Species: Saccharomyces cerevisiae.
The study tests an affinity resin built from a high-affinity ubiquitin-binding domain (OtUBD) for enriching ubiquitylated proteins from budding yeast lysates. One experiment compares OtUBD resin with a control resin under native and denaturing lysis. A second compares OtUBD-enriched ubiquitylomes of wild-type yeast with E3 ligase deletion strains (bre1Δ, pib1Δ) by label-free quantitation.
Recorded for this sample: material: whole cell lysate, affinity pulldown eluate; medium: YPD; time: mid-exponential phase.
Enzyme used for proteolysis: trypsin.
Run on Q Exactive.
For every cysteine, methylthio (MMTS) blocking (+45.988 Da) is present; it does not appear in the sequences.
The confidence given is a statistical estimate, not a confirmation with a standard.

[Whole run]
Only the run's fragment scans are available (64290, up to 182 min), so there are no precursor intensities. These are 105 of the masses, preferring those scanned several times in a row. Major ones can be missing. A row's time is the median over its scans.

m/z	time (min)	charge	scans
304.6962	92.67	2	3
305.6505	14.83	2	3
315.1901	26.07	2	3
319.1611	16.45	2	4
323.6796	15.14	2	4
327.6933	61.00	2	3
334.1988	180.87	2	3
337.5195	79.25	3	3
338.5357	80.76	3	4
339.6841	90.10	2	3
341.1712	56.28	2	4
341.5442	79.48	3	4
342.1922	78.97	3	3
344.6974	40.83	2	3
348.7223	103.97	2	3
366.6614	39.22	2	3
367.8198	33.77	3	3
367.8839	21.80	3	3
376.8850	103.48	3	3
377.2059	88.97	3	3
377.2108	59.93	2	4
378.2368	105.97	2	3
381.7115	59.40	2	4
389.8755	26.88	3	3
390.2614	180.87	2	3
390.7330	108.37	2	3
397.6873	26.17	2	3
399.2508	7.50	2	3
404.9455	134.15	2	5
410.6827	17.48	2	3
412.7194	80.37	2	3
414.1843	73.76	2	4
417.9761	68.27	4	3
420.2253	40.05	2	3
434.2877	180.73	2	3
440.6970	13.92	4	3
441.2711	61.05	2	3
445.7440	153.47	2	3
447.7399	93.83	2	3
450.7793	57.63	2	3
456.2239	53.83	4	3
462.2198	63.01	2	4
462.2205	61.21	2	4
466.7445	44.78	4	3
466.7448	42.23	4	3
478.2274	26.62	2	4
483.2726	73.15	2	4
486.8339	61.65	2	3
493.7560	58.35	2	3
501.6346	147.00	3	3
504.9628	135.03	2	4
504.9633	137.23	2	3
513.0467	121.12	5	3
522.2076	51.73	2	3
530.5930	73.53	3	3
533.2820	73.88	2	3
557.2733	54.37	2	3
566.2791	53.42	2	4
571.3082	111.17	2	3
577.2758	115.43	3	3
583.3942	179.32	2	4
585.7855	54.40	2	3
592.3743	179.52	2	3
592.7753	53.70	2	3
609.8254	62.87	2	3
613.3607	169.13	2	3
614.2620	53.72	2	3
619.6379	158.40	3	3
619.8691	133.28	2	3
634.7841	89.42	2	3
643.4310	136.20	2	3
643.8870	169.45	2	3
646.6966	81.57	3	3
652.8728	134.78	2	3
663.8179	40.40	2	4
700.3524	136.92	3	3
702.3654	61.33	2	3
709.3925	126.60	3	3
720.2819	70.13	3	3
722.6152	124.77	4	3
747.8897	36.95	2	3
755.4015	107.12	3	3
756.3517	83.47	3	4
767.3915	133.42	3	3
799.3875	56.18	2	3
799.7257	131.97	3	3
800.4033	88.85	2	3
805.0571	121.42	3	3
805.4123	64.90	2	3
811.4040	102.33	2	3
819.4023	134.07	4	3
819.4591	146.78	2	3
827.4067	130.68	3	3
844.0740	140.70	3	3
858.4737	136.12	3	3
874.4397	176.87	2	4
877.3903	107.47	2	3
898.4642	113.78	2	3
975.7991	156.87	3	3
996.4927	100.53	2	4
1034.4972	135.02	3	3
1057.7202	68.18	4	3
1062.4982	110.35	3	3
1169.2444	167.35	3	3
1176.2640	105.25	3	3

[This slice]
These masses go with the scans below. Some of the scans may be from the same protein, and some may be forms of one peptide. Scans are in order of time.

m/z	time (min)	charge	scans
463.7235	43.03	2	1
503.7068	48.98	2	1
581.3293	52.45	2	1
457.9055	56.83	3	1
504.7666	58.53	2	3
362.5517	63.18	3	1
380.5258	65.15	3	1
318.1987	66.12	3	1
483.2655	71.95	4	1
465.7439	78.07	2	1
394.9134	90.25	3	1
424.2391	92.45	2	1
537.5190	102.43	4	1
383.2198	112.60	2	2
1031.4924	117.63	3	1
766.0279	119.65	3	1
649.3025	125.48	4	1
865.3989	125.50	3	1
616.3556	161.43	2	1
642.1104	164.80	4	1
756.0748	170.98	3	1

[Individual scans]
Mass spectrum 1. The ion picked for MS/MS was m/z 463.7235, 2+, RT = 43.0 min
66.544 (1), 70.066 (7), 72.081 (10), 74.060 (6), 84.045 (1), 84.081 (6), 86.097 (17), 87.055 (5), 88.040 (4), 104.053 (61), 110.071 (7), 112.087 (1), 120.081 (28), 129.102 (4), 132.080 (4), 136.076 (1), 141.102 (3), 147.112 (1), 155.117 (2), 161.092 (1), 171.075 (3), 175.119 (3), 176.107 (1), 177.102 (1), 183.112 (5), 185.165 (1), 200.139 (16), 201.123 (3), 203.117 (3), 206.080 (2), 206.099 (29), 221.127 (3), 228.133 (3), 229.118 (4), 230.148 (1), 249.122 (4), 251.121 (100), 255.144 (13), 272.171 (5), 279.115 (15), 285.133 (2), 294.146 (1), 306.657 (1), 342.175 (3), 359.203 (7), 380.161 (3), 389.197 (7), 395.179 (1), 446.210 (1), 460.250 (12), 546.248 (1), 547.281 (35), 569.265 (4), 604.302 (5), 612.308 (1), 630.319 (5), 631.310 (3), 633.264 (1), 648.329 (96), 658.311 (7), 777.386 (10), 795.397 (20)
Leading candidate: MFTSTSPR
Certainty: 99%
Assignments:
a2 251.121
y6 648.329
M immonium 104.053
y5 547.281
F immonium 120.081
y7 795.397
b2 279.115
y2-NH3 255.144
y4 460.250
y7-H2O 777.386
P immonium 70.066
y3 359.203
y7-H2O^2 389.197
T immonium 74.060
y2 272.171
y6-H2O 630.319
int. FT 249.122
y3-NH3 342.175
y1 175.119
int. FT-CO 221.127
b3 380.161
R-NH3 immonium 112.087

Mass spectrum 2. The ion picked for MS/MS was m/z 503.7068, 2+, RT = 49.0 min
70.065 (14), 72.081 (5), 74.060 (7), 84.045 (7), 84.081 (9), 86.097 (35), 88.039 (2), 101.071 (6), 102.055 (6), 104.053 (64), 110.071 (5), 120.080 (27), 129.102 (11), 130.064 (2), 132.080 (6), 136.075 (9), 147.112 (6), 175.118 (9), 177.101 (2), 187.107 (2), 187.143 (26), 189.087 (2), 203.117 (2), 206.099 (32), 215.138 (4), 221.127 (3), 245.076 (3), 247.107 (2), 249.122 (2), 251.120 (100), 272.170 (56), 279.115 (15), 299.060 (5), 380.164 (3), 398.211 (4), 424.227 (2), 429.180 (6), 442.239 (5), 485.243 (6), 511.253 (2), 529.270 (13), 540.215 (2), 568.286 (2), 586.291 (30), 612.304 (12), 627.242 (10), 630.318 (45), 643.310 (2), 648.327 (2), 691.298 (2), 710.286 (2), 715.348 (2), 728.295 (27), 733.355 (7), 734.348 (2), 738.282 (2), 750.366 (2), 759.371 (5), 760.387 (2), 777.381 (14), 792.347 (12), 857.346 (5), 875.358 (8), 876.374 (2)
Compared with scan 1, this peptide measures about 79.97 Da heavier. Recurring here: scan 1's b2, b3, y1 and y2. Shifted by that mass: scan 1's y4 to 540.215, y5 to 627.242, y6 to 728.295, y7 to 875.358.
Leading candidate: MFTSTS[Phospho]PR
Certainty: 85%
Competing matches: MFTST[Phospho]SPR (10%)
Localization is not certain.
Assignments under the best match:
a2 251.120
M immonium 104.053
y2 272.170
y6-H3PO4 630.318
y6 728.295
F immonium 120.080
b2 279.115
P immonium 70.065
y7-H3PO4 777.381
y5-H3PO4 529.270
y5 627.242
y1 175.118
y7 875.358
T immonium 74.060
y7-H2O^2 429.180
y4-H3PO4 442.239
y7-H2O 857.346
int. FT-CO 221.127
b3 380.164
y6-H2O 710.286
int. TS 189.087
y4 540.215
int. FT 249.122

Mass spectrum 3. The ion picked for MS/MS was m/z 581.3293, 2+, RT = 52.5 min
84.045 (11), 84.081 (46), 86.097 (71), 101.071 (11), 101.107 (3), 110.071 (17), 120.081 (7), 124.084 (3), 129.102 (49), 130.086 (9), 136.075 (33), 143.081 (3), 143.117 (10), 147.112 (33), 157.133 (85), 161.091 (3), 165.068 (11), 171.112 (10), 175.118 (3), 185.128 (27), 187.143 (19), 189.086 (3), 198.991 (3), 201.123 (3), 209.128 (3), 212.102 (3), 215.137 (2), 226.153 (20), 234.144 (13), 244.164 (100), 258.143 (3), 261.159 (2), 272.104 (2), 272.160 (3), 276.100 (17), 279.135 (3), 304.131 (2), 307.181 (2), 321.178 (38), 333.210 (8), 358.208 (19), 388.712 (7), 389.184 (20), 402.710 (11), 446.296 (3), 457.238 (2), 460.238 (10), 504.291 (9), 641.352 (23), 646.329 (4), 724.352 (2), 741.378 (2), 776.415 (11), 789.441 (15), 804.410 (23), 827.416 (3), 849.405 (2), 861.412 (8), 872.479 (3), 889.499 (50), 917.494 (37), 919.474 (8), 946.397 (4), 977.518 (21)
Leading candidate: AISTGTNAIVSK
Certainty: 99%
Assignments:
a3 244.164
a2 157.133
L/I immonium 86.097
y1-H2O 129.102
K-NH3 immonium 84.081
y1 147.112
b2 185.128
y10 977.518
y8 789.441
y2 234.144
y1-NH3 130.086
y3 333.210
int. ST-CO 161.091
y4 446.296
int. ST 189.086
int. IS 201.123
K immonium 101.107
y9-H2O 872.479
b3 272.160

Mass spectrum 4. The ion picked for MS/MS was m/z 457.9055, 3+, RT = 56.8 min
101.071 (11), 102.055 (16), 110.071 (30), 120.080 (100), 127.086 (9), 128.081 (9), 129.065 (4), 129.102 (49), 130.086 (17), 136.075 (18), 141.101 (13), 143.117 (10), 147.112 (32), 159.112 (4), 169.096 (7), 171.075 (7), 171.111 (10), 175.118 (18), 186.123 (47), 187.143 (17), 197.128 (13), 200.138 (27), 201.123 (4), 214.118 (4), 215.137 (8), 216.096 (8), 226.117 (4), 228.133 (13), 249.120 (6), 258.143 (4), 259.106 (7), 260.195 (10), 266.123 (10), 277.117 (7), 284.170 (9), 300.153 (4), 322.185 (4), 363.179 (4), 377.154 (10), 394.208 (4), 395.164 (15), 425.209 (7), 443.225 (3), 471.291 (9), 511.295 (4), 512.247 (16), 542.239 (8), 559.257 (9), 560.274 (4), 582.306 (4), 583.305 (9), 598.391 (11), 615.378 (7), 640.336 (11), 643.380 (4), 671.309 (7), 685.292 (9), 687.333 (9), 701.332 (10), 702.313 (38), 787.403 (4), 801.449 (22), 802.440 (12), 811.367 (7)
Leading candidate: HQEFQNTNIIK
Certainty: 99%
Assignments:
F immonium 120.080
y1-H2O 129.102
y1 147.112
H immonium 110.071
y1-NH3 130.086
y3^2 187.143
E immonium 102.055
b3 395.164
Q immonium 101.071
b3-H2O 377.154
y2 260.195
b2 266.123
int. NTNI 443.225

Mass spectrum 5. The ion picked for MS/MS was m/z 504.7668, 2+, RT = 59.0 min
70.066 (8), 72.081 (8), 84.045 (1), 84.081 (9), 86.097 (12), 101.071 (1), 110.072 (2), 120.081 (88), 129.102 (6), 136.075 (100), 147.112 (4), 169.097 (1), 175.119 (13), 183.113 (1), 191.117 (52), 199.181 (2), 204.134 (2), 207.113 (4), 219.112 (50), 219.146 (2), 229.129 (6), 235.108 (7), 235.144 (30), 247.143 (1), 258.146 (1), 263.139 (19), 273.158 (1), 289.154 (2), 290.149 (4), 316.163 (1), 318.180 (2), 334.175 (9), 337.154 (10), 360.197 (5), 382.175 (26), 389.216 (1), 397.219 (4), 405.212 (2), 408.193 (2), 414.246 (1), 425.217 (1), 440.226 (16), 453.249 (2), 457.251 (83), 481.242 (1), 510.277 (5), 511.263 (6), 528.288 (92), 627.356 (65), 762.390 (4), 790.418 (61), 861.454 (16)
Leading candidate: FAYVAPGQR
Certainty: 99%
Assignments:
Y immonium 136.075
y5 528.288
F immonium 120.081
y4 457.251
y6 627.356
y7 790.418
a2 191.117
b2 219.112
int. YV-CO 235.144
b3 382.175
int. YV 263.139
y8 861.454
y4-NH3 440.226
y1 175.119
int. AYV 334.175
V immonium 72.081
P immonium 70.066
int. AY 235.108
y5-NH3 511.263
y4^2 229.129
y3 360.197
int. AY-CO 207.113
a4 453.249
int. AYVA 405.212
b4 481.242
Q-NH3 immonium 84.045
int. AP 169.097
Q immonium 101.071

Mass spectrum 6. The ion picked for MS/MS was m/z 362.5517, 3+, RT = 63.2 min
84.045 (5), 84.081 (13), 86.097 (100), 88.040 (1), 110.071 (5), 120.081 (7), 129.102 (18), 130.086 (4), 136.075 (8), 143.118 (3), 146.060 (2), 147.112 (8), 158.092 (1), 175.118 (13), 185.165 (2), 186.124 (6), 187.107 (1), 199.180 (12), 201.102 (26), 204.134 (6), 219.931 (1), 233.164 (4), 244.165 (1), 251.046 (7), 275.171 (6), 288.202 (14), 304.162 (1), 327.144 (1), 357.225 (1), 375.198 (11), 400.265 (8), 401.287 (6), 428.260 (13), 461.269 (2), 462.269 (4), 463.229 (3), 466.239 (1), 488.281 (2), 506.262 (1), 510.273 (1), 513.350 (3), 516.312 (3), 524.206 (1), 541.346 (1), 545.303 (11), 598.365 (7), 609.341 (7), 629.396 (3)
Leading candidate: RISAIGLAER
Certainty: 99%
Assignments:
L/I immonium 86.097
y1 175.118
b4 428.260
y5 545.303
y3 375.198
a4 400.265
b6 598.365
E-H2O immonium 84.045
a5 513.350
y4 488.281
b5 541.346
b3 357.225
y2 304.162
y1-NH3 158.092

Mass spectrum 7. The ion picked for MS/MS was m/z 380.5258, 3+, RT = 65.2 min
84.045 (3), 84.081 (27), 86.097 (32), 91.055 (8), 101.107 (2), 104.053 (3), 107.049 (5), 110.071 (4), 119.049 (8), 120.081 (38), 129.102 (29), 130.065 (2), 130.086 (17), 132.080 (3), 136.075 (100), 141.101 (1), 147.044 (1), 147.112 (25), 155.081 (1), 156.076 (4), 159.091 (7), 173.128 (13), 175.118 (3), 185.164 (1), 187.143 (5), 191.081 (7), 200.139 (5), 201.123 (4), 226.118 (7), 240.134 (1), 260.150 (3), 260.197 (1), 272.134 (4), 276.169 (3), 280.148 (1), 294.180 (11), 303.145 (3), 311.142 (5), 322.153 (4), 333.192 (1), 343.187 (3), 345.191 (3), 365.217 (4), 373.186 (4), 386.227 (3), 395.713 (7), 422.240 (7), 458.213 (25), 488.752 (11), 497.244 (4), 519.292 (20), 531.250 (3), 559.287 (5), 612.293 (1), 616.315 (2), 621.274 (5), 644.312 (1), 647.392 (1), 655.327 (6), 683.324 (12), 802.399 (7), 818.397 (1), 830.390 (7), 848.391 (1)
Leading candidate: YWRDPGAFK
Certainty: 99%
Assignments:
Y immonium 136.075
F immonium 120.081
y1-H2O 129.102
K-NH3 immonium 84.081
int. WRD 458.213
y1 147.112
y5 519.292
y1-NH3 130.086
y8^2 488.752
y2 294.180
y7^2 395.713
int. PGA 226.118
y4 422.240
W immonium 159.091
b4 621.274
b4^2 311.142
int. RD 272.134
a2 322.153
y3 365.217
int. PGAF 373.186
y2-H2O 276.169
y5^2 260.150
int. WR 343.187
K immonium 101.107
int. PG 155.081

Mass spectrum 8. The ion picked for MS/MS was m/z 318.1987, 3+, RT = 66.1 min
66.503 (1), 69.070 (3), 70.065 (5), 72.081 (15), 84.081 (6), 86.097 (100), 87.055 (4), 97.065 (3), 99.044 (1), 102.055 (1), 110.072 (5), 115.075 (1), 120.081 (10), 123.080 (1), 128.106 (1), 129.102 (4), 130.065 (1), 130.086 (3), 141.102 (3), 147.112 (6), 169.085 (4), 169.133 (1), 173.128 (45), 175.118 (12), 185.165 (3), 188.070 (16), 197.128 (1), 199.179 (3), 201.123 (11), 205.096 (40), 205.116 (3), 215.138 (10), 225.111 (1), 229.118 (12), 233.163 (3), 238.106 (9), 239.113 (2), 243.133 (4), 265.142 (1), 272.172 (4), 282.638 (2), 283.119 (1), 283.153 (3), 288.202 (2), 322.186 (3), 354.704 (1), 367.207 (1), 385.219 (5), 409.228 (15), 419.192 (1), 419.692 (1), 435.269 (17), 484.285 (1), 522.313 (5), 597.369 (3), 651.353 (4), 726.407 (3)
Leading candidate: ILELVHTK
Certainty: 98%
Assignments:
L/I immonium 86.097
V immonium 72.081
K-NH3 immonium 84.081
y1 147.112
H immonium 110.072
y3 385.219
y1-H2O 129.102
y5 597.369
y6 726.407
a2 199.179
y1-NH3 130.086
E immonium 102.055
y4 484.285
y3-H2O 367.207
y6-H2O^2 354.704

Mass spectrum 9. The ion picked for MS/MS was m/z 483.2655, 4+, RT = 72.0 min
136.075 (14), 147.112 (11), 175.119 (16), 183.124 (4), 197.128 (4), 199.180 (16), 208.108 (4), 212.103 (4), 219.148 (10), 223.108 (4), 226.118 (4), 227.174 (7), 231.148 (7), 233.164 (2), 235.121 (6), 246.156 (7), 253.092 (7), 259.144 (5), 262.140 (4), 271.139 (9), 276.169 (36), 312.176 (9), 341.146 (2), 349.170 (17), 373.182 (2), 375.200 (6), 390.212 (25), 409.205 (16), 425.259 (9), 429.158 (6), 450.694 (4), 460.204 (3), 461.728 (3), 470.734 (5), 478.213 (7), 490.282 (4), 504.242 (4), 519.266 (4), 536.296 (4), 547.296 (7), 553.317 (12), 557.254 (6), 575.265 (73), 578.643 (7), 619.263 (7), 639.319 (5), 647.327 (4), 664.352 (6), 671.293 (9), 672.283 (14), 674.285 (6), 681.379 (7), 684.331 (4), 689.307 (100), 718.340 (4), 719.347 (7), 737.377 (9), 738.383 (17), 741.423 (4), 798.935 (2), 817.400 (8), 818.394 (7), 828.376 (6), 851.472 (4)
Leading candidate: VPHDIRPGYTLQQLHR
Certainty: 90%
Assignments:
y1 175.119
Y immonium 136.075
y4 553.317
y3 425.259
y2 312.176
y5 681.379
y14^3 578.643
y5-NH3 664.352
y4-NH3 536.296
b2 197.128
y12^2 741.423
y13^2 798.935

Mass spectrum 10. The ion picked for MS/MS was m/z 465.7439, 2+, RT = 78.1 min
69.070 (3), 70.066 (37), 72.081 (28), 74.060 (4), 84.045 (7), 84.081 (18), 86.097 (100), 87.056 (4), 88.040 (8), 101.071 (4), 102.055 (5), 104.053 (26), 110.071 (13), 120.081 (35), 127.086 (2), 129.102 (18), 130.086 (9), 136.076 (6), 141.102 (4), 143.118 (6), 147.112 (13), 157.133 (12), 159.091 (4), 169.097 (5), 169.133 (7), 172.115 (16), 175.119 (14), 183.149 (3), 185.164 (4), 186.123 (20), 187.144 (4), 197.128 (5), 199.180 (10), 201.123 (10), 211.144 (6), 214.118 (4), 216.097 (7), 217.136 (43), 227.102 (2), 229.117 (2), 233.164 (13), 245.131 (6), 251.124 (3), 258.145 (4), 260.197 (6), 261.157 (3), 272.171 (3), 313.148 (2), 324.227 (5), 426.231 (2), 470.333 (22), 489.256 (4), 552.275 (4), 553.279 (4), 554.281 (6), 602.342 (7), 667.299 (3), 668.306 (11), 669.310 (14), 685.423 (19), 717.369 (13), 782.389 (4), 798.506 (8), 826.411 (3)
Leading candidate: NVDLWQR
Certainty: 95%
Assignments:
L/I immonium 86.097
V immonium 72.081
a2 186.123
y1 175.119
y5 717.369
D immonium 88.040
y4 602.342
Q-NH3 immonium 84.045
y3 489.256
W immonium 159.091
b2 214.118
Q immonium 101.071
a1 87.056

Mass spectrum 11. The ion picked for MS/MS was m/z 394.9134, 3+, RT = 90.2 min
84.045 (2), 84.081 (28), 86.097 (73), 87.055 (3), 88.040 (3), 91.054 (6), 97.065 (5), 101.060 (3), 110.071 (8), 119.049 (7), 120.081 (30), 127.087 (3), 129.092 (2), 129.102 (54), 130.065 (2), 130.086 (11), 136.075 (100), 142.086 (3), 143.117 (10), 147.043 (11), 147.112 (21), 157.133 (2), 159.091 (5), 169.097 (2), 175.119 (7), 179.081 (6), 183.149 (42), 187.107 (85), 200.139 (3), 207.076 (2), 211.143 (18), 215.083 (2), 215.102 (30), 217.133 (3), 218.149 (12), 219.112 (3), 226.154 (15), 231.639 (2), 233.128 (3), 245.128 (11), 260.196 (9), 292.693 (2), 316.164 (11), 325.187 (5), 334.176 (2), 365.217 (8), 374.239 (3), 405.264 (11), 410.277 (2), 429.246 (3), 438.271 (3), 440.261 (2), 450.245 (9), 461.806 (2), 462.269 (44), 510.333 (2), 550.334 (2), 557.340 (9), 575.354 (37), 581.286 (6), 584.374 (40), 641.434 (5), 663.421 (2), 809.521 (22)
Leading candidate: YPLPKPINLK
Certainty: 99%
Assignments:
Y immonium 136.075
L/I immonium 86.097
y1-H2O 129.102
b8^2 462.269
y5 584.374
K-NH3 immonium 84.081
y7 809.521
y1 147.112
y1-NH3 130.086
y7^2 405.264
y2 260.196
int. PIN 325.187
y3 374.239
int. PINL 438.271
N immonium 87.055
a2 233.128
int. PKPINL 663.421
y8^2 461.806
y5^2 292.693
int. PKPIN 550.334
y9^2 510.333

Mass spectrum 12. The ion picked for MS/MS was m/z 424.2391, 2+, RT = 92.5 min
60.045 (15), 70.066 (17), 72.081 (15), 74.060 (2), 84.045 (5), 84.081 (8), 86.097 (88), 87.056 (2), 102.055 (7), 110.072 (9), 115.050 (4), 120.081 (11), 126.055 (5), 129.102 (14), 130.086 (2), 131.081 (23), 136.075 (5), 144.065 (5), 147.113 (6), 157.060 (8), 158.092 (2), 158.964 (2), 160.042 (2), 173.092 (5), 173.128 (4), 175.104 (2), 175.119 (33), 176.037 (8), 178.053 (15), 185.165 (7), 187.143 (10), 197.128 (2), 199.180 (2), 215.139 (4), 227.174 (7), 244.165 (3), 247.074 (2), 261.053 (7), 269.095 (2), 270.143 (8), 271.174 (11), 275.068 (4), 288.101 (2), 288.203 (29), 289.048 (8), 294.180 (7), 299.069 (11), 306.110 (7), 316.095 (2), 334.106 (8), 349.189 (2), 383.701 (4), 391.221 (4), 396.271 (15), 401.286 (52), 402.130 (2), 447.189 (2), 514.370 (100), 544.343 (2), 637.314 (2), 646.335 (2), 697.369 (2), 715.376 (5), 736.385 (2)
Leading candidate: SMDILLR
Certainty: 95%
Assignments:
y4 514.370
L/I immonium 86.097
y3 401.286
y1 175.119
y2 288.203
a1 60.045
y2-NH3 271.174
b3 334.106
int. IL 227.174
a3 306.110
int. IL-CO 199.180
b3-H2O 316.095
y1-NH3 158.092
int. MD 247.074
b4 447.189

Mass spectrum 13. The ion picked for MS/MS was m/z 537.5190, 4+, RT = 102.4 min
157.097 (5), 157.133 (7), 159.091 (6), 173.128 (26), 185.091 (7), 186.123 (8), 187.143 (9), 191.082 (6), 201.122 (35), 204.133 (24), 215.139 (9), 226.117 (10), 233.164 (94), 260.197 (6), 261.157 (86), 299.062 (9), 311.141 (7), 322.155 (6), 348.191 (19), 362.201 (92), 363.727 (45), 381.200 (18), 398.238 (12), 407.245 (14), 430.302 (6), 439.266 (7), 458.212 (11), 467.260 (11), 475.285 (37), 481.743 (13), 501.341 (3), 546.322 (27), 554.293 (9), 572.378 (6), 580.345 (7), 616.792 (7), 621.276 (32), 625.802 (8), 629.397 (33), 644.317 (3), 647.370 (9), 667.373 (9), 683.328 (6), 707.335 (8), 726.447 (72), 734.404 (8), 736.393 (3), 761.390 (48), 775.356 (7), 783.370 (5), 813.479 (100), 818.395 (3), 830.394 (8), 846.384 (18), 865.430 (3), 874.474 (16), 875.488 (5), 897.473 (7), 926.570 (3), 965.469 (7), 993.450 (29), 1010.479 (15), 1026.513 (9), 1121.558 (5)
Leading candidate: YWRDPGAFKEYSTAITGGK
Certainty: 99%
Assignments:
y4 362.201
y3 261.157
y5 475.285
b4 621.276
b8 993.450
y6 546.322
y2 204.133
b7 846.384
int. WRD 458.212
int. PGA 226.117
y7 647.370
y10 1026.513
b10^2 625.802
y2-H2O 186.123
b11^2 707.335
y8 734.404
b6 775.356
y9 897.473
b4^2 311.141
b10-H2O^2 616.792
a2 322.155
W immonium 159.091
b9 1121.558
a7 818.395

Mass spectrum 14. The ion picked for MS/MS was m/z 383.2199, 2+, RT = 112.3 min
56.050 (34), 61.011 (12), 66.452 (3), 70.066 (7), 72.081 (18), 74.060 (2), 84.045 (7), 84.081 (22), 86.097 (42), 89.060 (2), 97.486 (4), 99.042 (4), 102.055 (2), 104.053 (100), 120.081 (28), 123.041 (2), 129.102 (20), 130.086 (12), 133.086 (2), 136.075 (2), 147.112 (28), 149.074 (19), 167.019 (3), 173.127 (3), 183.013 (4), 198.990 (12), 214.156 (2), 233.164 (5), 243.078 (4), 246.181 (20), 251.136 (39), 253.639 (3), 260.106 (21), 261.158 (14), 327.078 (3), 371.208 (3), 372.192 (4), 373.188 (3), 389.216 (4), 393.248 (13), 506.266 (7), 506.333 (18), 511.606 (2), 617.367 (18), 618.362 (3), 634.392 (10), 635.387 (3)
Leading candidate: none found

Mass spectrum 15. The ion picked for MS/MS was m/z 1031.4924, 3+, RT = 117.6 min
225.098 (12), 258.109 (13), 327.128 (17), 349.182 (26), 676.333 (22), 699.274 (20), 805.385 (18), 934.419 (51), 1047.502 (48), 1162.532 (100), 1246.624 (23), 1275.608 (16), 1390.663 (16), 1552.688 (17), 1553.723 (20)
Leading candidate: QNPDNFPVKEQEIYNIDLEENNVSSR selected as M+1
Certainty: 85%
Assignments:
y10 1162.532
y8 934.419
y9 1047.502
y3 349.182
y6 676.333
b6-NH3 699.274
y7 805.385
int. NPD 327.128
y11 1275.608
int. EQ 258.109
b2-H2O 225.098

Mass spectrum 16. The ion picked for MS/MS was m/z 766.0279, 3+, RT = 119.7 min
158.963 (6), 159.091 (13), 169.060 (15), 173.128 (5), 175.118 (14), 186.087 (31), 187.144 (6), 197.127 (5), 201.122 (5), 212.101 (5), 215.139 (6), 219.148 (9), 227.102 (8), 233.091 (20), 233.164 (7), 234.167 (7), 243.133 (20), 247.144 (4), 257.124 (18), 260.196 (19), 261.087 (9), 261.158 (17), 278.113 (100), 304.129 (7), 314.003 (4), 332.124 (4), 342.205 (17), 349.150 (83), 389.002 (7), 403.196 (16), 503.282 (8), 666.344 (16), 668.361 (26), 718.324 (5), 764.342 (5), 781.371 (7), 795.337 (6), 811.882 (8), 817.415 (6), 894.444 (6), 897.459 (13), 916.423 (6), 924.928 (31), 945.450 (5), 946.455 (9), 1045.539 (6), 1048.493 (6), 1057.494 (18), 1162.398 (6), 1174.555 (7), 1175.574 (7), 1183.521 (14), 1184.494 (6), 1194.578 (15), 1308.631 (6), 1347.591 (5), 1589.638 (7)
Leading candidate: YNAVPEWQNHYLDYNELK
Certainty: 99%
Assignments:
b2 278.113
b3 349.150
y14^2 924.928
int. NA 186.087
int. EL 243.133
y2 260.196
y5 666.344
y9 1194.578
W immonium 159.091
b2-NH3 261.087
y4 503.282
int. PE 227.102
y12^2 811.882
y6 781.371
y14-NH3^2 916.423
int. EL-CO 215.139
y6-NH3 764.342
int. VP 197.127
b3-NH3 332.124

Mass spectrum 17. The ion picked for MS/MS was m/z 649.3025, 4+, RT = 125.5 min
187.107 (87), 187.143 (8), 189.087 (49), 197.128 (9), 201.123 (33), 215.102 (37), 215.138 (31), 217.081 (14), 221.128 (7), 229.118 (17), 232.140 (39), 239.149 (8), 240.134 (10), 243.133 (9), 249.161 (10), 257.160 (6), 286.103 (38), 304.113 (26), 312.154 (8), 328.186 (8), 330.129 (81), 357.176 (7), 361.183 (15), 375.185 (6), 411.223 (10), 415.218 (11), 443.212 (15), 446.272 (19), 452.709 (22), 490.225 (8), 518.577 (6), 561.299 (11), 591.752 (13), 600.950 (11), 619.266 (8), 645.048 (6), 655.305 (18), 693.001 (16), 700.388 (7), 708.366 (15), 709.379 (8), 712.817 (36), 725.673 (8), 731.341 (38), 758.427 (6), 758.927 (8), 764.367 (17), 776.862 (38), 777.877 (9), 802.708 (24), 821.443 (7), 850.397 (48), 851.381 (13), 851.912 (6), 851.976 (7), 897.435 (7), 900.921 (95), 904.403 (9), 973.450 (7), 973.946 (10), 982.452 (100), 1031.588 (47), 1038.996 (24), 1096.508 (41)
Leading candidate: STDVDLYTFKEIYDREEEEGR
Certainty: 99%
Assignments:
y15^2 982.452
y14^2 900.921
int. DV-CO 187.107
int. DVD 330.129
b2 189.087
y13^2 850.397
y17^2 1096.508
y2 232.140
b3-H2O 286.103
y17^3 731.341
y12^2 776.862
int. DV 215.102
y11^2 712.817
int. DL-CO 201.123
int. EI-CO 215.138
b3 304.113
y19^3 802.708
y16^2 1038.996
y7^2 452.709
y15^3 655.305
y18^3 764.367
int. DL 229.118
y16^3 693.001
int. DVDL 443.212
y3 361.183
int. TD 217.081
y9^2 591.752
y14^3 600.950
y15-NH3^2 973.946
y7 904.403
int. EI 243.133
int. VDL 328.186
y4 490.225
y5 619.266
y15-H2O^2 973.450
precursor-NH3^4 645.048

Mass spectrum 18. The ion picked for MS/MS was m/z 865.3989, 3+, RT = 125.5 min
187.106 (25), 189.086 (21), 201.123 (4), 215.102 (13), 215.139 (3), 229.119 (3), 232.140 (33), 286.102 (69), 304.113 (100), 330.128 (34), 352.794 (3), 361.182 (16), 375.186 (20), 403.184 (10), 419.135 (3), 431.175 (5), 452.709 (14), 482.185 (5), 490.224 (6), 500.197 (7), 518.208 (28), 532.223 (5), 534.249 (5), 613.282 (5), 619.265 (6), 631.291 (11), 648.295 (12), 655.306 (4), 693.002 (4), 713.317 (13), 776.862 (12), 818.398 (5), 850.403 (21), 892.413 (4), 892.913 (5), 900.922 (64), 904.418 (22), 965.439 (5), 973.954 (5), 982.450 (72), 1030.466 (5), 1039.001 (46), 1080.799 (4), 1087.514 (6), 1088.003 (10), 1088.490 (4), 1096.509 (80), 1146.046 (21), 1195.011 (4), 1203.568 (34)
The same neutral mass as scan 17, at another charge and at about the same time. Recurring here: scan 17's y7, y7^2, y12^2, y13^2, y14^2, y15^2, y16^2 and y17^2.
Leading candidate: STDVDLYTFKEIYDREEEEGR
Certainty: 99%
Assignments:
b3 304.113
y17^2 1096.509
y15^2 982.450
b3-H2O 286.102
y14^2 900.922
y16^2 1039.001
int. DVD 330.128
y19^2 1203.568
y2 232.140
b5 518.208
int. DV-CO 187.106
y7 904.418
b2 189.086
y13^2 850.403
y18^2 1146.046
a4 375.186
y3 361.182
y7^2 452.709
int. DV 215.102
y10^2 648.295
y12^2 776.862
b6 631.291
b4 403.184
y17-NH3^2 1088.003
b5-H2O 500.197
y5 619.265
y17-H2O^2 1087.514
y4 490.224
y14-NH3^2 isotope 892.913
int. TDVD 431.175
b6-H2O 613.282
int. DL-CO 201.123
y14-NH3^2 892.413
int. DL 229.119

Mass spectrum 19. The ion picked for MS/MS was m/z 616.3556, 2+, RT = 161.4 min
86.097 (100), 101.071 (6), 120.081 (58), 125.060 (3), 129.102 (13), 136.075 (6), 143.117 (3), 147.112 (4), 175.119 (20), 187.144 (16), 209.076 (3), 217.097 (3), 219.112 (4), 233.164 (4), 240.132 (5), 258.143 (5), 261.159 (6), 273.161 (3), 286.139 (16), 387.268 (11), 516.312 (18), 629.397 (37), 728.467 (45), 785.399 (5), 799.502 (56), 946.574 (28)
Leading candidate: GDLFAVLEIVR
Certainty: 99%
Assignments:
L/I immonium 86.097
F immonium 120.081
y7 799.502
y6 728.467
y5 629.397
y8 946.574
y1 175.119
y4 516.312
b3 286.139
y3 387.268
int. LF 261.159
a3 258.143
int. LF-CO 233.164
int. FA 219.112

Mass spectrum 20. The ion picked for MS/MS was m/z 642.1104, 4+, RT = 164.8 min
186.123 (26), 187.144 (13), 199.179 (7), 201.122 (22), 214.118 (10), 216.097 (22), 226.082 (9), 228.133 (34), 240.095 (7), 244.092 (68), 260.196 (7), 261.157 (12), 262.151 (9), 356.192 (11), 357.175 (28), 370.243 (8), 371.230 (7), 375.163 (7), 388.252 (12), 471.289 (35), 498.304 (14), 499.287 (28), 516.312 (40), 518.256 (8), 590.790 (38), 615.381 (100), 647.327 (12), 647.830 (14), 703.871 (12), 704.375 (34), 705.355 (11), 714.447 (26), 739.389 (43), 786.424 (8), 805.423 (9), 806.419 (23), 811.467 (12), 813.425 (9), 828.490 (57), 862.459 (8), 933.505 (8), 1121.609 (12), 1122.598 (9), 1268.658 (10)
Leading candidate: NELSKPHPNYILAFLNVVQQLK
Certainty: 99%
Assignments:
y5 615.381
b2 244.092
y7 828.490
b13^2 739.389
y4 516.312
b10^2 590.790
y8^2 471.289
int. LN 228.133
y4-NH3 499.287
b3 357.175
y6 714.447
int. NV-CO 186.123
b7 806.419
a2 216.097
int. LS 201.122
y4-H2O 498.304
b11^2 isotope 647.830
b12^2 703.871
y3 388.252
y7-NH3 811.467
b11^2 647.327
int. FL 261.157
int. VQQ 356.192
int. NV 214.118
b2-H2O 226.082
y3-H2O 370.243
int. PNY 375.163
y3-NH3 371.230
y2 260.196

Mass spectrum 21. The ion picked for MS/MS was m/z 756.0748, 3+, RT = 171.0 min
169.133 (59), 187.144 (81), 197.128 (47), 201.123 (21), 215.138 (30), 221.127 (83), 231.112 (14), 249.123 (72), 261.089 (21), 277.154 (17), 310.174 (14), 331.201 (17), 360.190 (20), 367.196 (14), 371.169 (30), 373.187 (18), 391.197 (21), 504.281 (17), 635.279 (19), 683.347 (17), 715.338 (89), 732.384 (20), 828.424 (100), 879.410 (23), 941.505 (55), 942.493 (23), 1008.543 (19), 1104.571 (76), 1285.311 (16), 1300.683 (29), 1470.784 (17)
Leading candidate: TFITGYIGLPVYIISW[Trp->Kynurenin]AGYK
Certainty: 85%
Assignments:
y7 828.424
y6 715.338
a2 221.127
int. IT-CO 187.144
y9 1104.571
b2 249.123
int. PV-CO 169.133
y8 941.505
int. PV 197.128
int. IT 215.138
y11 1300.683
int. ISW[Trp->Kynurenin] 391.197
int. IS 201.123
int. PVY 360.190
int. ISW[Trp->Kynurenin]-H2O 373.187
int. IISW[Trp->Kynurenin] 504.281
int. YI 277.154
y13 1470.784
b6 683.347
y2 310.174
b2-H2O 231.112
y3 367.196

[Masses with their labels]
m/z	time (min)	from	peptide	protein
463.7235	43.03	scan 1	MFTSTSPR	DIP5
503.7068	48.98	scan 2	MFTSTS[Phospho]PR (site uncertain)	DIP5
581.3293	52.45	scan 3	AISTGTNAIVSK	DEG1
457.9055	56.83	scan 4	HQEFQNTNIIK	TVP18
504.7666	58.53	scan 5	FAYVAPGQR	DIP5
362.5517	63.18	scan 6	RISAIGLAER	YLR419W
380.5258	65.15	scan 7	YWRDPGAFK	DIP5
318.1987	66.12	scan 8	ILELVHTK	TOR1
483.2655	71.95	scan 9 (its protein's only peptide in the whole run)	VPHDIRPGYTLQQLHR	ERD1 (rests on one peptide)
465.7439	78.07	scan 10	NVDLWQR	TOR1
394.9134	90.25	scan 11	YPLPKPINLK	PHO87
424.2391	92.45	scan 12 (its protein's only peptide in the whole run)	SMDILLR	BIO3 (rests on one peptide)
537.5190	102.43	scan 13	YWRDPGAFKEYSTAITGGK	DIP5
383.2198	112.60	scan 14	not assigned	-
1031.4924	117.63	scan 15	QNPDNFPVKEQEIYNIDLEENNVSSR selected as M+1	DIP5
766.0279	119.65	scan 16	YNAVPEWQNHYLDYNELK	PHO87
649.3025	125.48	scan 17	STDVDLYTFKEIYDREEEEGR	DIP5
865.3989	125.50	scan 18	STDVDLYTFKEIYDREEEEGR	DIP5
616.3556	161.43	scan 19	GDLFAVLEIVR	YLR419W
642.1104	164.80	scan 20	NELSKPHPNYILAFLNVVQQLK	YBR242W
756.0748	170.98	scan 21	TFITGYIGLPVYIISW[Trp->Kynurenin]AGYK	DIP5

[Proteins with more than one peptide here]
- Scans 1, 2, 5, 7, 13, 15, 17, 18 and 21: 7 peptides of Dicarboxylic amino acid permease (DIP5, P53388). These scans cover residues 8-15, 31-56, 262-280, 491-499, 530-549 and 559-579 of its 608 residues.
- Scans 6 and 19: 2 peptides of Putative ATP-dependent RNA helicase YLR419W (YLR419W, Q06698). These scans cover residues 664-673 and 1128-1138 of its 1435 residues.
- Scans 8 and 10: 2 peptides of Serine/threonine-protein kinase TOR1 (TOR1, P35169). These scans cover residues 123-130 and 1580-1586 of its 2470 residues.
- Scans 11 and 16: 2 peptides of Inorganic phosphate transporter PHO87 (PHO87, P25360). These scans cover residues 9-26 and 432-441 of its 923 residues.